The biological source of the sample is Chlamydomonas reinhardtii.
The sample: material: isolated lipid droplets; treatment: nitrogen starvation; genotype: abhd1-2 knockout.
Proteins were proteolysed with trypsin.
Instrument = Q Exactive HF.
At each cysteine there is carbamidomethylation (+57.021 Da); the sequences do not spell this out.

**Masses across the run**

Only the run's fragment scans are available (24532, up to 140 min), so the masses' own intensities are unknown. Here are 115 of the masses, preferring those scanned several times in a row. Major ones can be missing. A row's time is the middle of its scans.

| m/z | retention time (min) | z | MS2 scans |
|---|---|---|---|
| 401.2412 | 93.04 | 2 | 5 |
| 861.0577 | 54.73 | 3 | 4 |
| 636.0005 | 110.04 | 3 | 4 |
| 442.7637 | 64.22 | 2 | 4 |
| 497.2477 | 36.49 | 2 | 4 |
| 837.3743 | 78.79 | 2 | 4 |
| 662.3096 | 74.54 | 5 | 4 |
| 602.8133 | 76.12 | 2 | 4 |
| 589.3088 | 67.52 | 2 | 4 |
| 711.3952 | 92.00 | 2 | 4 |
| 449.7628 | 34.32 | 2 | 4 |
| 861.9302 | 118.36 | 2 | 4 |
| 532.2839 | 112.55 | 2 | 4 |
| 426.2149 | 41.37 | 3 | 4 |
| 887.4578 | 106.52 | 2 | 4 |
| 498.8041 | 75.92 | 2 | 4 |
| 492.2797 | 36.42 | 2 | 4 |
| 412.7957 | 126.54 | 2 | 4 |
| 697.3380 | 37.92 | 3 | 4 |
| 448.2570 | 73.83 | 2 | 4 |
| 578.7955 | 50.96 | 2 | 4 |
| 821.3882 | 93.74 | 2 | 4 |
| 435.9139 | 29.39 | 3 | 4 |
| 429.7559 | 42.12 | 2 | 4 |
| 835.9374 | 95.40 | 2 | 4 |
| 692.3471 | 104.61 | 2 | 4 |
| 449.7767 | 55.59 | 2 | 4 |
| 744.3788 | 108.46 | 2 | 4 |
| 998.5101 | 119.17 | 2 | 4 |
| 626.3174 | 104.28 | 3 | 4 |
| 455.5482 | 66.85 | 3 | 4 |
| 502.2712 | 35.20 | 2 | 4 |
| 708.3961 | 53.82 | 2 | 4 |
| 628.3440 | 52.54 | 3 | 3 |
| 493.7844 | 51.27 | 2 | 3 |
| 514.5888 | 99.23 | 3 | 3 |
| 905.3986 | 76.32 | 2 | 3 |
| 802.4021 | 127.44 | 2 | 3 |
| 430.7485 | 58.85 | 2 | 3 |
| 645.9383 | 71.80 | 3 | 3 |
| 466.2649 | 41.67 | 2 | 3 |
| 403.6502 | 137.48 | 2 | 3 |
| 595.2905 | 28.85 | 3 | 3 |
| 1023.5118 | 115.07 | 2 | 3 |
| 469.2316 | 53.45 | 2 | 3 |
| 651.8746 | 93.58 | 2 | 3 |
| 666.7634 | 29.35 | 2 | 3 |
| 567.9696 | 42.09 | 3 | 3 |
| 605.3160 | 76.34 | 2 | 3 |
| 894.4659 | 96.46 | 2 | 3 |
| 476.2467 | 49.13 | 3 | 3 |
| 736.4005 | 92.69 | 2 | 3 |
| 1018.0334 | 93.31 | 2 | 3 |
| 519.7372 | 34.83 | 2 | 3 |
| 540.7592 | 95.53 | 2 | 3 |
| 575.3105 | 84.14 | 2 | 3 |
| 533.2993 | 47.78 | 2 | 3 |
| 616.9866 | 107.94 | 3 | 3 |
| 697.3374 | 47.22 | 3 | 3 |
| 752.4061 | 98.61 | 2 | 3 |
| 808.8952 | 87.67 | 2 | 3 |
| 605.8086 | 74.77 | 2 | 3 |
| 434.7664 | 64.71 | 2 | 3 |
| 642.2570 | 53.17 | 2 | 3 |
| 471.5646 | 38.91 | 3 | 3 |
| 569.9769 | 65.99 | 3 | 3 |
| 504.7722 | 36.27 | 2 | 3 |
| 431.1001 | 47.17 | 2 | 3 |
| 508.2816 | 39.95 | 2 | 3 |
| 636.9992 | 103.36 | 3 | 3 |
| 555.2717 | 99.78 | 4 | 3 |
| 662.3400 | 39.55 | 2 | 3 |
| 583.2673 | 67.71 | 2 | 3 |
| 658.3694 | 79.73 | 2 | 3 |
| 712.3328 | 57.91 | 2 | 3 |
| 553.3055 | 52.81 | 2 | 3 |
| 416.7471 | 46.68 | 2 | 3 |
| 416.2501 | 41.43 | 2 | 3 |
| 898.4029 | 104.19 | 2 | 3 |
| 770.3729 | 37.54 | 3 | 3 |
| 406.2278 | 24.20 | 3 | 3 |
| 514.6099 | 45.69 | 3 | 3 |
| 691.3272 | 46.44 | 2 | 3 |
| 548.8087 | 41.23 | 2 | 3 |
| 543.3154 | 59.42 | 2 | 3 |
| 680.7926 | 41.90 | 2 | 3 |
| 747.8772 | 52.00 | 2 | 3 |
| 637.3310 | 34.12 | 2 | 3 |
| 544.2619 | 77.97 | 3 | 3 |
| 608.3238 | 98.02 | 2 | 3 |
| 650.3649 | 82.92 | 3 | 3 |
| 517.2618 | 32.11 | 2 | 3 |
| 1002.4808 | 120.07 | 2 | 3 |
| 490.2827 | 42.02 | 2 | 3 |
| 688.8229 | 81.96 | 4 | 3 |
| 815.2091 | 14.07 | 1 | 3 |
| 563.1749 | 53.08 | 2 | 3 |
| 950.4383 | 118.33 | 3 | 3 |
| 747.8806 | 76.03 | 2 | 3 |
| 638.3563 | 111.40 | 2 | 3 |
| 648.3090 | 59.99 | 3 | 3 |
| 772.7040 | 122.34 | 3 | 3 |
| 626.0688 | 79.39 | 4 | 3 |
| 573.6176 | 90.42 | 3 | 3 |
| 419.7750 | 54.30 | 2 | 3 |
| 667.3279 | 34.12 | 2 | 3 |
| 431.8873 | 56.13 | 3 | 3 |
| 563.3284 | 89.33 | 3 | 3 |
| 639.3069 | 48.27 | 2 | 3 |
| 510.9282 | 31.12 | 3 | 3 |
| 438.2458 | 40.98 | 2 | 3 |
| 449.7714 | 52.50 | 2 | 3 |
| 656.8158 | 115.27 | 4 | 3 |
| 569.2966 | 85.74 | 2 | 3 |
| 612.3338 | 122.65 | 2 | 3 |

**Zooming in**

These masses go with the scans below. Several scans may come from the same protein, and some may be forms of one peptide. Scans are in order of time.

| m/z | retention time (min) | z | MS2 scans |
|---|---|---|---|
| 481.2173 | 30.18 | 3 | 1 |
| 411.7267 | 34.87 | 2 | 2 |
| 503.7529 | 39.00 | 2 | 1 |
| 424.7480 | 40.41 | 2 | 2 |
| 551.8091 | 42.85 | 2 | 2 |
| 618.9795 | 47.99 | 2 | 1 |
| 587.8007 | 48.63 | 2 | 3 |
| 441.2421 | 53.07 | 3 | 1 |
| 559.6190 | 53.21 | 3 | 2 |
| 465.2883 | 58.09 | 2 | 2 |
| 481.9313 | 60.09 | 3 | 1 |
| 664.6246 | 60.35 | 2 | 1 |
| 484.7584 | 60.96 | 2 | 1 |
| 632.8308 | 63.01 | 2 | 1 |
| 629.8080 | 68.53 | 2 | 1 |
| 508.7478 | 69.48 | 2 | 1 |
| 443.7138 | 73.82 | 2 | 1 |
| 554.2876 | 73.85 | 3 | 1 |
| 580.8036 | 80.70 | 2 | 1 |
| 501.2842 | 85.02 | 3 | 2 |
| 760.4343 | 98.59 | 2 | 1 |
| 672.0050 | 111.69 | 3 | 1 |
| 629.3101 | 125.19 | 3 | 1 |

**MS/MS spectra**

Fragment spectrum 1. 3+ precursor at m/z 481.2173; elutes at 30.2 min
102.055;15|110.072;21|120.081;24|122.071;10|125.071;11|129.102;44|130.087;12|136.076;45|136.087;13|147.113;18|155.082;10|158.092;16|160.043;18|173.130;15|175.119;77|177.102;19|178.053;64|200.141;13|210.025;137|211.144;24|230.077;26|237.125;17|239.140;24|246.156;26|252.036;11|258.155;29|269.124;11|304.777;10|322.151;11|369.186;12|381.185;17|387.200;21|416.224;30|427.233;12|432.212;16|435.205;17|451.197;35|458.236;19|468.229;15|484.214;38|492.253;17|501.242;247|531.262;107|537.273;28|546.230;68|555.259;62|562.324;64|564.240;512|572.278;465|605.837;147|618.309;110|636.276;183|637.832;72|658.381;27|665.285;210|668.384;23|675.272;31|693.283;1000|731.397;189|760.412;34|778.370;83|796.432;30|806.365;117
Putative peptide: ERYDEIANEM(ox)R
Match confidence: very high, 99%
Source protein: Elongation factor Tu, chloroplastic (CHLRE_12g498600v5, A0A2K3D3E1)
Identified fragments:
  175.119 y1
  322.151 y2
  451.197 y3
  636.276 y5
  564.240 b4
  693.283 b5
  806.365 b6
  158.092 y1-17
  387.200 y3-64
  501.242 y4-64
  572.278 y5-64
  269.124 b2-17
  546.230 b4-18
  675.272 b5-18
  102.055 a1
  258.155 a2
  665.285 a5
  778.370 a6
  136.076 Y immonium

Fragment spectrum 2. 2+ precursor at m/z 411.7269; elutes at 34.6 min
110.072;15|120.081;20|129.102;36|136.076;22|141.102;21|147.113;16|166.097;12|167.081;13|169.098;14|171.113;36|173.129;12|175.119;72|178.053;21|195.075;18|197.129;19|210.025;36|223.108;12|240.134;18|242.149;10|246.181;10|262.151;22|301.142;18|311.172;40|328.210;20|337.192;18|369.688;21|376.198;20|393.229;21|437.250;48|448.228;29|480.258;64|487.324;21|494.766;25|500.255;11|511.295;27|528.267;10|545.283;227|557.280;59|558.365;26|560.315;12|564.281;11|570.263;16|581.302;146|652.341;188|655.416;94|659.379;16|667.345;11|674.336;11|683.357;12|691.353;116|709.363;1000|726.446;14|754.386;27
Putative peptide: IGATSFAR
Match confidence: very high, 99%
Source protein: Uncharacterized protein (CHLRE_12g509750v5, A8IKI9)
Identified fragments:
  175.119 y1
  393.229 y3
  480.258 y4
  581.302 y5
  652.341 y6
  709.363 y7
  171.113 b2
  242.149 b3
  376.198 y3-17
  564.281 y5-17
  691.353 y7-18
  120.081 F immonium

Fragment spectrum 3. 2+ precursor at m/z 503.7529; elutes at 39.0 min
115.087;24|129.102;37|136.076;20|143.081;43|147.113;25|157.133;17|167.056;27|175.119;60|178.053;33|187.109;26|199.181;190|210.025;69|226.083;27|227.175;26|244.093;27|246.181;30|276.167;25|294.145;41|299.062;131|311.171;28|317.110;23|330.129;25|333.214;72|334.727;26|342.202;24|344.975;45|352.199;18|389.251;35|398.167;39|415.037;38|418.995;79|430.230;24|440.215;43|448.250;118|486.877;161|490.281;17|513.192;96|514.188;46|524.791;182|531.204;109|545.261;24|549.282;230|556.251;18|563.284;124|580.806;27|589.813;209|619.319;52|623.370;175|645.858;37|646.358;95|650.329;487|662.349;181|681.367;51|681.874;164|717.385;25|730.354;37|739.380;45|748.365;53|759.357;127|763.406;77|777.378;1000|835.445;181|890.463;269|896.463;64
Putative peptide: ENITCLTR
Match confidence: very high, 99%
Source protein: Malate dehydrogenase (CHLRE_02g145800v5, A0A2K3E3Q0)
Identified fragments:
  175.119 y1
  276.167 y2
  389.251 y3
  549.282 y4
  650.329 y5
  244.093 b2
  430.230 y7-18^2
  226.083 b2-18
  440.215 b4-18

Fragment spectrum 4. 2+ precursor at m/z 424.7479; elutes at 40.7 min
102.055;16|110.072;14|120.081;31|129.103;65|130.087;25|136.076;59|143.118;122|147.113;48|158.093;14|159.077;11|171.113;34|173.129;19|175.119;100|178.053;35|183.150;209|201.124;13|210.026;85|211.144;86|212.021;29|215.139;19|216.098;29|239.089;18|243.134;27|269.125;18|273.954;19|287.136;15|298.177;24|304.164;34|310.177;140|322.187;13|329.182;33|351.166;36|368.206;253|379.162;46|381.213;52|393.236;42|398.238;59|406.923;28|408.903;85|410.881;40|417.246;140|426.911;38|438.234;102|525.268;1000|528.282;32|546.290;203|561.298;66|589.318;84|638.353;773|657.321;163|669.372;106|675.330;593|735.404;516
Putative peptide: LPISGAYK
Match confidence: very high, 99%
Source protein: Elongation factor Tu, chloroplastic (CHLRE_12g498600v5, A0A2K3D3E1)
Identified fragments:
  147.113 y1
  310.177 y2
  381.213 y3
  438.234 y4
  525.268 y5
  638.353 y6
  735.404 y7
  368.206 y7^2
  211.144 b2
  129.103 y1-18
  130.087 y1-17
  183.150 a2
  173.129 IS-28 internal
  201.124 IS internal
  216.098 SGA internal
  298.177 PIS internal
  329.182 ISGA internal
  379.162 SGAY internal
  136.076 Y immonium

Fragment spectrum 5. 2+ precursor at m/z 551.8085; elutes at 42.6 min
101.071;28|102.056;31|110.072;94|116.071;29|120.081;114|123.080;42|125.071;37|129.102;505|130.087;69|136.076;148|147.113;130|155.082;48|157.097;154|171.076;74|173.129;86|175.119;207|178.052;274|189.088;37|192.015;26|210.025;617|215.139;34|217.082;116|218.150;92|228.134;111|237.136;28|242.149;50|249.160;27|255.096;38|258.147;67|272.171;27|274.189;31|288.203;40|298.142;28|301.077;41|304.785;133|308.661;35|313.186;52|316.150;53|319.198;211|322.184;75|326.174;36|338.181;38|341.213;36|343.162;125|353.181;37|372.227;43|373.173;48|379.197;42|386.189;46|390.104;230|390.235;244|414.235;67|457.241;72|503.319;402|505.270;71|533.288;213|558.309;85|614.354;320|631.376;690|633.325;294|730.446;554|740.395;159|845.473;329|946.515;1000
Putative peptide: GVTDVQLATAK
Match confidence: very high, 99%
Source protein: Uncharacterized protein (CHLRE_12g509750v5, A8IKI9)
Identified fragments:
  147.113 y1
  218.150 y2
  319.198 y3
  390.235 y4
  503.319 y5
  631.376 y6
  730.446 y7
  845.473 y8
  946.515 y9
  157.097 b2
  258.147 b3
  373.173 b4
  130.087 y1-17
  372.227 y4-18
  614.354 y6-17
  414.235 y8-18^2
  129.102 a2
  189.088 TD-28 internal
  217.082 TD internal
  228.134 VQ internal
  242.149 QL internal
  298.142 VTD-18 internal
  313.186 QLA internal
  316.150 VTD internal
  343.162 DVQ internal
  101.071 Q immonium

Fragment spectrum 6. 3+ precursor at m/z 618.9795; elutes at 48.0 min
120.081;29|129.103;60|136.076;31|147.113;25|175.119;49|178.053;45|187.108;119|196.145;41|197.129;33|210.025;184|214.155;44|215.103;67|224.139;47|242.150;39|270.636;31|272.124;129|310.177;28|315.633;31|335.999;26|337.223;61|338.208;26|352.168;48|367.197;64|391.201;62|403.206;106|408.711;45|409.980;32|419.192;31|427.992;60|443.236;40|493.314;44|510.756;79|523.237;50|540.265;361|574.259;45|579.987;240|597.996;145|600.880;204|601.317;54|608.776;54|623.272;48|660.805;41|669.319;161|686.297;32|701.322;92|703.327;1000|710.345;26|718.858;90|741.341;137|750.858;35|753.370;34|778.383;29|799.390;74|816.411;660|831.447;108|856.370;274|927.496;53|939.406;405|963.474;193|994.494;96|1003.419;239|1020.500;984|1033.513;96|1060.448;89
Putative peptide: QLIVGVNKM(ox)DSDTAGYK
Match confidence: very high, 99%
Source protein: Elongation factor Tu, chloroplastic (CHLRE_12g498600v5, A0A2K3D3E1)
Identified fragments:
  147.113 y1
  310.177 y2
  367.197 y3
  741.341 y7
  856.370 y8
  623.272 y11^2
  701.322 y13^2
  750.858 y14^2
  242.150 b2
  601.317 b11^2
  129.103 y1-18
  939.406 y9-64
  669.319 y13-64^2
  718.858 y14-64^2
  224.139 b2-18
  337.223 b3-18
  338.208 b3-17
  493.314 b5-18
  214.155 a2
  136.076 Y immonium

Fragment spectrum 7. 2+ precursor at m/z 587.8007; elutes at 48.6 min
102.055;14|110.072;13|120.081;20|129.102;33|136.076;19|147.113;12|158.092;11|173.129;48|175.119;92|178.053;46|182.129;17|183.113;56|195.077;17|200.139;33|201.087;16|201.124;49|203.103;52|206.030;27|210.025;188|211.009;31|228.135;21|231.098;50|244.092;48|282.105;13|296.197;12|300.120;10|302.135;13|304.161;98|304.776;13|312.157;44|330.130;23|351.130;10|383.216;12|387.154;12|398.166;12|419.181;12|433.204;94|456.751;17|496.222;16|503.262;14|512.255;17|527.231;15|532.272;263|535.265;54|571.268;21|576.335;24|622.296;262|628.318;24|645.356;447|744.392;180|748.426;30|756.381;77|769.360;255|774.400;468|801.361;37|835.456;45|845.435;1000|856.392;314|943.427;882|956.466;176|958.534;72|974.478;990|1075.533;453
Putative peptide: VTEAELVEER
Match confidence: very high, 99%
Source protein: Malate dehydrogenase (CHLRE_02g145800v5, A0A2K3E3Q0)
Identified fragments:
  175.119 y1
  304.161 y2
  433.204 y3
  532.272 y4
  645.356 y5
  774.400 y6
  845.435 y7
  974.478 y8
  1075.533 y9
  201.124 b2
  158.092 y1-17
  756.381 y6-18
  956.466 y8-18
  183.113 b2-18
  312.157 b3-18
  173.129 a2
  201.087 EA internal
  203.103 TE-28 internal
  231.098 TE internal
  302.135 TEA internal
  330.130 EAE internal
  102.055 E immonium

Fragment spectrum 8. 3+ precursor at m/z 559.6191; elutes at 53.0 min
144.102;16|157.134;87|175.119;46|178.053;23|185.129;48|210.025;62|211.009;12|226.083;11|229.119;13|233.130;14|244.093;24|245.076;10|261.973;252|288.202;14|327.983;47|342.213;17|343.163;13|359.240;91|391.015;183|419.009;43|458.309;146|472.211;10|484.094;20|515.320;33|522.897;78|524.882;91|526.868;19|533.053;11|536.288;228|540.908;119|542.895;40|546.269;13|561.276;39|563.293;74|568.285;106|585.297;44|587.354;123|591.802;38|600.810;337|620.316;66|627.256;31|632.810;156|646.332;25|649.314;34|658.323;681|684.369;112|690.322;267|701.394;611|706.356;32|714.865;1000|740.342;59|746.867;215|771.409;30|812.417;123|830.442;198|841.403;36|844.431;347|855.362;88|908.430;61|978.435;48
Putative peptide: ALLDEARPTM(ox)PYQR
Match confidence: very high, 99%
Source protein: Uncharacterized protein (CHLRE_12g509750v5, A8IKI9)
Identified fragments:
  175.119 y1
  563.293 y4
  908.430 y7
  568.285 y9^2
  632.810 y10^2
  690.322 y11^2
  746.867 y12^2
  185.129 b2
  546.269 y4-17
  646.332 y5-64
  844.431 y7-64
  536.288 y9-64^2
  600.810 y10-64^2
  658.323 y11-64^2
  714.865 y12-64^2
  157.134 a2

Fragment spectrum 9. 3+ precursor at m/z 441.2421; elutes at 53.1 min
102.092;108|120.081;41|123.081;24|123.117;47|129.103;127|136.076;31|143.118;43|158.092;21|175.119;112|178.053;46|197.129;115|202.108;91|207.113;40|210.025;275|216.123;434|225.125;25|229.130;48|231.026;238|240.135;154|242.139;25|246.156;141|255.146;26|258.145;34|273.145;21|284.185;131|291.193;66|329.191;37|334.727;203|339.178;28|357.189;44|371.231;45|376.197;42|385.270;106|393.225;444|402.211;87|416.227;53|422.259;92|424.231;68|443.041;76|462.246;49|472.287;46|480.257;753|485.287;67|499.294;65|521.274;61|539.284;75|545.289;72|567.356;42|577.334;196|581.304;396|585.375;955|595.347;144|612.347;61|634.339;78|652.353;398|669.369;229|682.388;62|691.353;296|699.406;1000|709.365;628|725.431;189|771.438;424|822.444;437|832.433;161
Compared with scan 2, the neutral mass is about 499.27 Da heavier. Recurring here: scan 2's y1, y3, y4, y5 and y7.
Putative peptide: ELEKIGATSFAR
Match confidence: very high, 99%
Source protein: Uncharacterized protein (CHLRE_12g509750v5, A8IKI9)
Identified fragments:
  175.119 y1
  246.156 y2
  393.225 y3
  480.257 y4
  581.304 y5
  709.365 y7
  822.444 y8
  158.092 y1-17
  229.130 y2-17
  376.197 y3-17
  462.246 y4-18
  691.353 y7-18
  225.125 b2-18
  595.347 b5-18
  371.231 LEK internal
  120.081 F immonium

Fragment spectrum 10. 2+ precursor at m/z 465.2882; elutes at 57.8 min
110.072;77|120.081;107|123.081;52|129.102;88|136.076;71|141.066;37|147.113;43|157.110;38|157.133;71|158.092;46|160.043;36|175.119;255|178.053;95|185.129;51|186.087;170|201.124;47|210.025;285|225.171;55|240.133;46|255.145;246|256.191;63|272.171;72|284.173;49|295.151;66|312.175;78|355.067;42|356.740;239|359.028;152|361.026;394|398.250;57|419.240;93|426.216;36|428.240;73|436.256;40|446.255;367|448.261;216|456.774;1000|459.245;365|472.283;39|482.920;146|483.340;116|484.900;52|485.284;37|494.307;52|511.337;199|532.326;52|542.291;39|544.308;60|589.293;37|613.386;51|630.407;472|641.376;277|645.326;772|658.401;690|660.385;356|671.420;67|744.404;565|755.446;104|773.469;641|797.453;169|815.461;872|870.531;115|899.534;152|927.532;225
Putative peptide: AAVRLFPR
Match confidence: high, 95%
Source protein: Uncharacterized protein (CHLRE_06g266300v5, A0A2K3DN26)
Identified fragments:
  175.119 y1
  272.171 y2
  419.240 y3
  532.326 y4
  398.250 b4
  511.337 b5
  658.401 b6
  755.446 b7
  157.110 y1-18
  158.092 y1-17
  255.145 y2-17
  494.307 b5-17
  641.376 b6-17
  483.340 a5
  630.407 a6
  456.774 p-17^2
  120.081 F immonium

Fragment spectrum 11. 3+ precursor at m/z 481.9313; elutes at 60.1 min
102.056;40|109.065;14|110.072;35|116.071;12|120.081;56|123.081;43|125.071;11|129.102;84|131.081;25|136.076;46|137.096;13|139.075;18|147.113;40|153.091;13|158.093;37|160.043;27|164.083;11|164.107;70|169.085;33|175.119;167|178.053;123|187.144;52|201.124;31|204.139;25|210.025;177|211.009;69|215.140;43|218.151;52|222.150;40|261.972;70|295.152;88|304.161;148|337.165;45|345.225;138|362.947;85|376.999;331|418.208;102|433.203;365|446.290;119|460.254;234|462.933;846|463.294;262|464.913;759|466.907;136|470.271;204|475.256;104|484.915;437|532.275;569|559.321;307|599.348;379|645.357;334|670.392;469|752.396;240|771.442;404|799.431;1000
Against scan 7, this peptide measures about 269.19 Da heavier. The peaks in common include scan 7's y1, y2, y3, y4 and y5.
Putative peptide: LRVTEAELVEER
Match confidence: very high, 99%
Source protein: Malate dehydrogenase (CHLRE_02g145800v5, A0A2K3E3Q0)
Identified fragments:
  175.119 y1
  304.161 y2
  433.203 y3
  532.275 y4
  645.357 y5
  599.348 b5
  670.392 b6
  799.431 b7
  158.093 y1-17
  771.442 a7
  102.056 E immonium

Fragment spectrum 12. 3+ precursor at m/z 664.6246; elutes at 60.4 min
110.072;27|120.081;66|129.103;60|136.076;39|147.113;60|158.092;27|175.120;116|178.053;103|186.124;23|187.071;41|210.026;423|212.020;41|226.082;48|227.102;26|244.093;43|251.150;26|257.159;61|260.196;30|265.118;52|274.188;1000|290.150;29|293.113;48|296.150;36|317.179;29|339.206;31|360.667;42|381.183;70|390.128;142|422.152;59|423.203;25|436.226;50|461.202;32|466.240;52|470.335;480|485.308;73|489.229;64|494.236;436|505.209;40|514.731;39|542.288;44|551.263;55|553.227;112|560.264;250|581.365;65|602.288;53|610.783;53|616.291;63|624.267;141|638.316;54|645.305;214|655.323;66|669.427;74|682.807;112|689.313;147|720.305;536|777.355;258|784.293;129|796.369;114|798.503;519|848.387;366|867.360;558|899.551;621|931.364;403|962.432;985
Putative peptide: HLGDAPEGANVFCAGDM(ox)SK
Match confidence: very high, 99%
Source protein: Uncharacterized protein (CHLRE_02g075400v5, A0A2K3E051)
Identified fragments:
  147.113 y1
  381.183 y3
  553.227 y5
  624.267 y6
  784.293 y7
  931.364 y8
  251.150 b2
  423.203 b4
  494.236 b5
  296.150 b6^2
  360.667 b7^2
  777.355 b8
  848.387 b9
  962.432 b10
  129.103 y1-18
  317.179 y3-64
  489.229 y5-64
  560.264 y6-64
  867.360 y8-64
  466.240 a5
  244.093 GDA internal
  110.072 H immonium
  120.081 F immonium

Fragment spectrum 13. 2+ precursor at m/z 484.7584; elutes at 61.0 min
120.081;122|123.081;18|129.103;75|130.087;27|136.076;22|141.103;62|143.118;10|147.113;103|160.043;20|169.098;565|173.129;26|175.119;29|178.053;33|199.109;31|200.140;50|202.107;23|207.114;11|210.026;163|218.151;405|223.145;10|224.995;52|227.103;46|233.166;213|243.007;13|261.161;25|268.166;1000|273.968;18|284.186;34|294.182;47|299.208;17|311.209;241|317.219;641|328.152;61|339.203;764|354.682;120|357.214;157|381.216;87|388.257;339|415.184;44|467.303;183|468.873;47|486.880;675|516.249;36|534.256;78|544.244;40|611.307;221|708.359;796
Putative peptide: FIPETSFK
Match confidence: very high, 98%
Source protein: ER membrane protein complex subunit 3 (CHLRE_09g400400v5, A0A2K3DCV6)
Identified fragments:
  147.113 y1
  294.182 y2
  381.216 y3
  611.307 y5
  708.359 y6
  354.682 y6^2
  261.161 b2
  129.103 y1-18
  130.087 y1-17
  233.166 a2
  328.152 PET internal
  415.184 PETS internal
  120.081 F immonium

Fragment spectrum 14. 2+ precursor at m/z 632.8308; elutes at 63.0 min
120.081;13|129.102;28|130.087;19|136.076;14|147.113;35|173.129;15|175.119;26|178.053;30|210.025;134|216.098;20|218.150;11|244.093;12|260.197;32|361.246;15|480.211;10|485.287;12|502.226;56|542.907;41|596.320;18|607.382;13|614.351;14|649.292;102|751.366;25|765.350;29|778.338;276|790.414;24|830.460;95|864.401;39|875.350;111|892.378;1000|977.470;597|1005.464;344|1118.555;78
Putative peptide: RDETFENIIK
Match confidence: very high, 99%
Source protein: Phototropin (PHOT, Q8LPD9)
Identified fragments:
  147.113 y1
  260.197 y2
  502.226 b4
  649.292 b5
  778.338 b6
  892.378 b7
  1005.464 b8
  1118.555 b9
  129.102 y1-18
  130.087 y1-17
  875.350 b7-17
  977.470 a8
  216.098 EN-28 internal
  244.093 EN internal
  120.081 F immonium

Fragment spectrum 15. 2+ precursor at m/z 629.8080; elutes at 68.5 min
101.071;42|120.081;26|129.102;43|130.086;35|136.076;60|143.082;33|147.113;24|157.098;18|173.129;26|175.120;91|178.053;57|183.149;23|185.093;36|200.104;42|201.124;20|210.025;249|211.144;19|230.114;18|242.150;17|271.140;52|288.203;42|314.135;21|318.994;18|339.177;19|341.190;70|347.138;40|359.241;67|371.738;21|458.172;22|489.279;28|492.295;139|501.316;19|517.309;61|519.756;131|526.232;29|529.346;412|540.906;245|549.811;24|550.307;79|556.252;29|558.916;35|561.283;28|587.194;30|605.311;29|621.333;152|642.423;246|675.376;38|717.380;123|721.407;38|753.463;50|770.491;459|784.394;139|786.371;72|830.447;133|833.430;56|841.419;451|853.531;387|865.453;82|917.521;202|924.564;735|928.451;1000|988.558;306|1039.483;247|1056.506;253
Putative peptide: TTQSGYEGFLR
Match confidence: very high, 99%
Source protein: Uricase (CHLRE_12g504950v5, A0A2K3D311)
Identified fragments:
  175.120 y1
  288.203 y2
  492.295 y4
  621.333 y5
  784.394 y6
  841.419 y7
  928.451 y8
  1056.506 y9
  1039.483 y9-17
  519.756 y9-18^2
  185.093 b2-18
  314.135 b3-17
  101.071 Q immonium
  120.081 F immonium
  136.076 Y immonium
Another precursor seems to contribute: AAQAM(ox)QLGLALR, 2+, precursor 629.85. Ions: b2 143.082, b3 271.140, y3 359.241, y5 529.346, y7 770.491, y8 917.521, y9 988.558

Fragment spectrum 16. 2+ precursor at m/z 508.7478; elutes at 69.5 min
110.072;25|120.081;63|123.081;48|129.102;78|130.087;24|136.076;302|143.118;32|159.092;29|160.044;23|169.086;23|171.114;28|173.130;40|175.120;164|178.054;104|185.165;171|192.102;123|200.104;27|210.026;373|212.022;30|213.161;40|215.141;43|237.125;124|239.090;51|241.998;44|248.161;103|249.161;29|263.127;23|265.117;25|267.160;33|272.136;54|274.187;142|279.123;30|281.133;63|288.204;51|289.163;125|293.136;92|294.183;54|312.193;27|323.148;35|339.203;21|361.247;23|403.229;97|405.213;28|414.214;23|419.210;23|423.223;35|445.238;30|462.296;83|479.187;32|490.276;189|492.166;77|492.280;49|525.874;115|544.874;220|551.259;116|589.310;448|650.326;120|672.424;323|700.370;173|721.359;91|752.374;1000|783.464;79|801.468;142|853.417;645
Putative peptide: YTYWEVR
Match confidence: very high, 99%
Source protein: Uncharacterized protein (CHLRE_12g509750v5, A8IKI9)
Identified fragments:
  175.120 y1
  274.187 y2
  403.229 y3
  589.310 y4
  752.374 y5
  853.417 y6
  265.117 b2
  237.125 a2
  136.076 Y immonium
  159.092 W immonium

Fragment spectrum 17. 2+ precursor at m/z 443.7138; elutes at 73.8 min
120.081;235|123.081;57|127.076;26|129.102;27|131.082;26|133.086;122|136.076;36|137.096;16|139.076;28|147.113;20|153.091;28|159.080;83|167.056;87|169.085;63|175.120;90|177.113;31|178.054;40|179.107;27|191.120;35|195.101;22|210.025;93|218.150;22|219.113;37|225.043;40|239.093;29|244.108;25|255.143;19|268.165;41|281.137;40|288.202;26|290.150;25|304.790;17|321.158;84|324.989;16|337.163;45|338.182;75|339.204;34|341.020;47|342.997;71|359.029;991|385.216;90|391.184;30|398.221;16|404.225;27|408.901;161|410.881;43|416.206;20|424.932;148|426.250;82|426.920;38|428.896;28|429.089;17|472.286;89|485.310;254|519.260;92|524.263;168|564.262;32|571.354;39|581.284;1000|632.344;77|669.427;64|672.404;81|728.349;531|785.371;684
Putative peptide: TGFGWYR
Match confidence: very high, 99%
Source protein: RING-type domain-containing protein (CHLRE_06g305550v5, A0A2K3DRB1)
Identified fragments:
  175.120 y1
  338.182 y2
  524.263 y3
  581.284 y4
  728.349 y5
  785.371 y6
  321.158 y2-17
  564.262 y4-17
  131.082 a2
  244.108 GW internal
  120.081 F immonium
  136.076 Y immonium

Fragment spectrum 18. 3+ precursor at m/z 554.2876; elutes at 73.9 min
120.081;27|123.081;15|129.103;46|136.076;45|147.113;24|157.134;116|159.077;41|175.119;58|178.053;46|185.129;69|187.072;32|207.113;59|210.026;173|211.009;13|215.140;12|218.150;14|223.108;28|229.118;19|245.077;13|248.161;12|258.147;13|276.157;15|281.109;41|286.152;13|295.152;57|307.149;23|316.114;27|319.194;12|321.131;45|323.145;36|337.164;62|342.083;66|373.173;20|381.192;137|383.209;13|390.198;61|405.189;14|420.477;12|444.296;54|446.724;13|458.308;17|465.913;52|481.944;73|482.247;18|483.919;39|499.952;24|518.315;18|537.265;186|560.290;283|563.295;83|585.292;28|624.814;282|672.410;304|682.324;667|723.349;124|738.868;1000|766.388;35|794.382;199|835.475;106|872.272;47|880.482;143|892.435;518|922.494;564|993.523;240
Compared with scan 8, this peptide measures about 15.99 Da lighter. Recurring here: scan 8's b2, y1 and y4. Shifted by that mass, divided by the ion's charge: that scan's y7 to 892.435, y9^2 to 560.290, y10^2 to 624.814, y11^2 to 682.324, y12^2 to 738.868.
Putative peptide: ALLDEARPTMPYQR
Match confidence: very high, 99%
Source protein: Uncharacterized protein (CHLRE_12g509750v5, A8IKI9)
Identified fragments:
  175.119 y1
  563.295 y4
  892.435 y7
  446.724 y7^2
  560.290 y9^2
  624.814 y10^2
  682.324 y11^2
  738.868 y12^2
  185.129 b2
  286.152 y2-17
  157.134 a2
  229.118 LD internal
  245.077 DE internal
  316.114 DEA internal
  136.076 Y immonium

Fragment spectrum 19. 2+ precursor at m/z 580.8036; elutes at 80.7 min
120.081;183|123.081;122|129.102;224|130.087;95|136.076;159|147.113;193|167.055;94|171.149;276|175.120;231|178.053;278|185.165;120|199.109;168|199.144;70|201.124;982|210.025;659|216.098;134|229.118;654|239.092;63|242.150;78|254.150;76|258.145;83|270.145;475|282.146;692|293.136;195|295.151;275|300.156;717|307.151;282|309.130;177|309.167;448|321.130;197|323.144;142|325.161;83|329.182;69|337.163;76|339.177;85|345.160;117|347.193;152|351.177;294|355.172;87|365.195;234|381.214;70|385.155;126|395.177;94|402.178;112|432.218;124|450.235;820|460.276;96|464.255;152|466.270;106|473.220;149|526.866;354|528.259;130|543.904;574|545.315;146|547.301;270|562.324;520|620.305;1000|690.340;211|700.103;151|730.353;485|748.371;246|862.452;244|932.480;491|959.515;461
Putative peptide: DLALQCLAEK
Match confidence: very high, 99%
Source protein: Malate dehydrogenase (CHLRE_02g145800v5, A0A2K3E3Q0)
Identified fragments:
  147.113 y1
  347.193 y3
  460.276 y4
  620.305 y5
  748.371 y6
  932.480 y8
  229.118 b2
  300.156 b3
  129.102 y1-18
  130.087 y1-17
  258.145 y2-18
  329.182 y3-18
  730.353 y6-18
  282.146 b3-18
  201.124 a2
  345.160 CLA internal
  402.178 LQC internal
  473.220 ALQC internal

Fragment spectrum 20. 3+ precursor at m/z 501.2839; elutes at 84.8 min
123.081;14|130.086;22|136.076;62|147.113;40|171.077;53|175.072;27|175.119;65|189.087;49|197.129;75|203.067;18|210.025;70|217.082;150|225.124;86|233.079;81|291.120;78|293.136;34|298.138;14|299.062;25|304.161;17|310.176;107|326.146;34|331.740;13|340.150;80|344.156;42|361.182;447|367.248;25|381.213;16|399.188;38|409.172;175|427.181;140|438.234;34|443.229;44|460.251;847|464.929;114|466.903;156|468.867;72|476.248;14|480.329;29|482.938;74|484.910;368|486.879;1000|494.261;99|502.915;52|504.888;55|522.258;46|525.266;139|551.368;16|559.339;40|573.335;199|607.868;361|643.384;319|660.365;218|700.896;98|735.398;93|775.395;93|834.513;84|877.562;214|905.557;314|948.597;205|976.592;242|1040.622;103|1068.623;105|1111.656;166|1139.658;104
Relative to scan 4, this peptide measures about 653.35 Da heavier. Shared peaks include scan 4's y1, y2, y3, y4, y5 and y7.
Putative peptide: TDAPLRLPISGAYK
Match confidence: very high, 99%
Source protein: Elongation factor Tu, chloroplastic (CHLRE_12g498600v5, A0A2K3D3E1)
Identified fragments:
  147.113 y1
  310.176 y2
  381.213 y3
  438.234 y4
  525.266 y5
  735.398 y7
  559.339 y10^2
  607.868 y11^2
  643.384 y12^2
  700.896 y13^2
  217.082 b2
  130.086 y1-17
  189.087 a2
  136.076 Y immonium

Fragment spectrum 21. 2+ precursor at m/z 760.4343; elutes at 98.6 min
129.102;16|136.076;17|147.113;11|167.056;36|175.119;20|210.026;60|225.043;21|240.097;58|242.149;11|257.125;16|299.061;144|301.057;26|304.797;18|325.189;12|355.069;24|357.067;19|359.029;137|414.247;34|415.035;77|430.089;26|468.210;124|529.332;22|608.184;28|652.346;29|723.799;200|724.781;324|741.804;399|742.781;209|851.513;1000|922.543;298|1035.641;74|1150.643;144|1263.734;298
Putative peptide: QQLDLAPAGVLPAAR
Match confidence: very high, 99%
Source protein: Uncharacterized protein (CHLRE_03g190281v5, A0A2K3DYD4)
Identified fragments:
  175.119 y1
  414.247 y4
  851.513 y9
  922.543 y10
  1035.641 y11
  1150.643 y12
  1263.734 y13
  257.125 b2
  240.097 b2-17
  468.210 b4-17
  242.149 QL internal
  325.189 PAGV internal

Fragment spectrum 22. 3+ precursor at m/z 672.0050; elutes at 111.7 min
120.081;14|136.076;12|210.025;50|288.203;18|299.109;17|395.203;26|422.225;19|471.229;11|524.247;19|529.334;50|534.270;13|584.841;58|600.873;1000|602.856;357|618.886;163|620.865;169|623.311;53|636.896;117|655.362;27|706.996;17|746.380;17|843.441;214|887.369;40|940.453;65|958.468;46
Putative peptide: KEHEVFTSVNPFAFAYK
Match confidence: high, 90%
Source protein: Uncharacterized protein (CHLRE_12g509750v5, A8IKI9)
Identified fragments:
  746.380 y6
  843.441 y7
  422.225 y7^2
  395.203 b3
  524.247 b4
  623.311 b5
  958.468 b8
  940.453 b8-18
  471.229 b8-17^2
  120.081 F immonium
  136.076 Y immonium

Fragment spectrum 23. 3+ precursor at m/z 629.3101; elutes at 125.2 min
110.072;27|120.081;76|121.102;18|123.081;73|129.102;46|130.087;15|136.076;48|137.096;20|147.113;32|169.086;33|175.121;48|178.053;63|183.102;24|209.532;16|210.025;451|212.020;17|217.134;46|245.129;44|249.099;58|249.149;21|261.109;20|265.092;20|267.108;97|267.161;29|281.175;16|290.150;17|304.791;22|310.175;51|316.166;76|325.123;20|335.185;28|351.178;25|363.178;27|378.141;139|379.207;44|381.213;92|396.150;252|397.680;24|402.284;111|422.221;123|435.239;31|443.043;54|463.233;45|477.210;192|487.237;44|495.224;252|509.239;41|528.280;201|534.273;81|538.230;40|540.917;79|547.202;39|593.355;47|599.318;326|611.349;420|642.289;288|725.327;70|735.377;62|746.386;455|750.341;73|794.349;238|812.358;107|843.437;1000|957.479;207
Relative to scan 22, the neutral mass is about 128.08 Da lighter. Shared peaks include scan 22's y6, y7 and y7^2. Moved by the same mass: that scan's b5 to 495.224 (b4 here).
Putative peptide: EHEVFTSVNPFAFAYK
Match confidence: very high, 99%
Source protein: Uncharacterized protein (CHLRE_12g509750v5, A8IKI9)
Identified fragments:
  147.113 y1
  310.175 y2
  381.213 y3
  528.280 y4
  599.318 y5
  746.386 y6
  843.437 y7
  422.221 y7^2
  957.479 y8
  267.108 b2
  396.150 b3
  495.224 b4
  642.289 b5
  129.102 y1-18
  130.087 y1-17
  249.099 b2-18
  378.141 b3-18
  477.210 b4-18
  725.327 b6-18
  812.358 b7-18
  217.134 PF-28 internal
  245.129 PF internal
  290.150 AFA internal
  316.166 PFA internal
  463.233 PFAF internal
  534.273 PFAFA internal
  110.072 H immonium
  120.081 F immonium
  136.076 Y immonium

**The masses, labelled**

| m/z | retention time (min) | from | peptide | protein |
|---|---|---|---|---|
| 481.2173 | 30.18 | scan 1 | ERYDEIANEM(ox)R | Elongation factor Tu, chloroplastic (A0A2K3D3E1) |
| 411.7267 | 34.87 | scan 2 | IGATSFAR | Uncharacterized protein (A8IKI9) |
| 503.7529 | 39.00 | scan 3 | ENITCLTR | Malate dehydrogenase (A0A2K3E3Q0) |
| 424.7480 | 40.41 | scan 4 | LPISGAYK | Elongation factor Tu, chloroplastic (A0A2K3D3E1) |
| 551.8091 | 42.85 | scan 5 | GVTDVQLATAK | Uncharacterized protein (A8IKI9) |
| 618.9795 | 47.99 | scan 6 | QLIVGVNKM(ox)DSDTAGYK | Elongation factor Tu, chloroplastic (A0A2K3D3E1) |
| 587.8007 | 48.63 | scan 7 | VTEAELVEER | Malate dehydrogenase (A0A2K3E3Q0) |
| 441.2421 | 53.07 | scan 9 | ELEKIGATSFAR | Uncharacterized protein (A8IKI9) |
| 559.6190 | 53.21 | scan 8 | ALLDEARPTM(ox)PYQR | Uncharacterized protein (A8IKI9) |
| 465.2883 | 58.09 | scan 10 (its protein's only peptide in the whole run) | AAVRLFPR | Uncharacterized protein (A0A2K3DN26) (rests on one peptide) |
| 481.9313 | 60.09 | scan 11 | LRVTEAELVEER | Malate dehydrogenase (A0A2K3E3Q0) |
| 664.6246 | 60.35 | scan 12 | HLGDAPEGANVFCAGDM(ox)SK | Uncharacterized protein (A0A2K3E051) |
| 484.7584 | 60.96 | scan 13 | FIPETSFK | ER membrane protein complex subunit 3 (A0A2K3DCV6) |
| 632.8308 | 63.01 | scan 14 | RDETFENIIK | PHOT |
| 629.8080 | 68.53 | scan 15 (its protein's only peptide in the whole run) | TTQSGYEGFLR | Uricase (A0A2K3D311) (rests on one peptide) |
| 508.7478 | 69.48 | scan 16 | YTYWEVR | Uncharacterized protein (A8IKI9) |
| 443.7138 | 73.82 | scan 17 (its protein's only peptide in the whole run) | TGFGWYR | RING-type domain-containing protein (A0A2K3DRB1) (rests on one peptide) |
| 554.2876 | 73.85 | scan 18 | ALLDEARPTMPYQR | Uncharacterized protein (A8IKI9) |
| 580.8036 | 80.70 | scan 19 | DLALQCLAEK | Malate dehydrogenase (A0A2K3E3Q0) |
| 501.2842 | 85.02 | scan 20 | TDAPLRLPISGAYK | Elongation factor Tu, chloroplastic (A0A2K3D3E1) |
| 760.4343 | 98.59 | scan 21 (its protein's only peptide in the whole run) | QQLDLAPAGVLPAAR | Uncharacterized protein (A0A2K3DYD4) (rests on one peptide) |
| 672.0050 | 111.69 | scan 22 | KEHEVFTSVNPFAFAYK | Uncharacterized protein (A8IKI9) |
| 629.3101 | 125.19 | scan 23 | EHEVFTSVNPFAFAYK | Uncharacterized protein (A8IKI9) |

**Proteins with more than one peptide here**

- Scans 1, 4, 6 and 20: 4 peptides of Elongation factor Tu, chloroplastic (CHLRE_12g498600v5, A0A2K3D3E1). These scans cover residues 193-209, 211-221 and 294-307 of its 502 residues.
- Scans 2, 5, 8, 9, 16, 18, 22 and 23: 7 peptides of Uncharacterized protein (CHLRE_12g509750v5, A8IKI9). These scans cover residues 139-150, 183-189, 330-360 and 393-403 of its 485 residues.
- Scans 3, 7, 11 and 19: 4 peptides of Malate dehydrogenase (CHLRE_02g145800v5, A0A2K3E3Q0). These scans cover residues 180-187 and 338-359 of its 360 residues.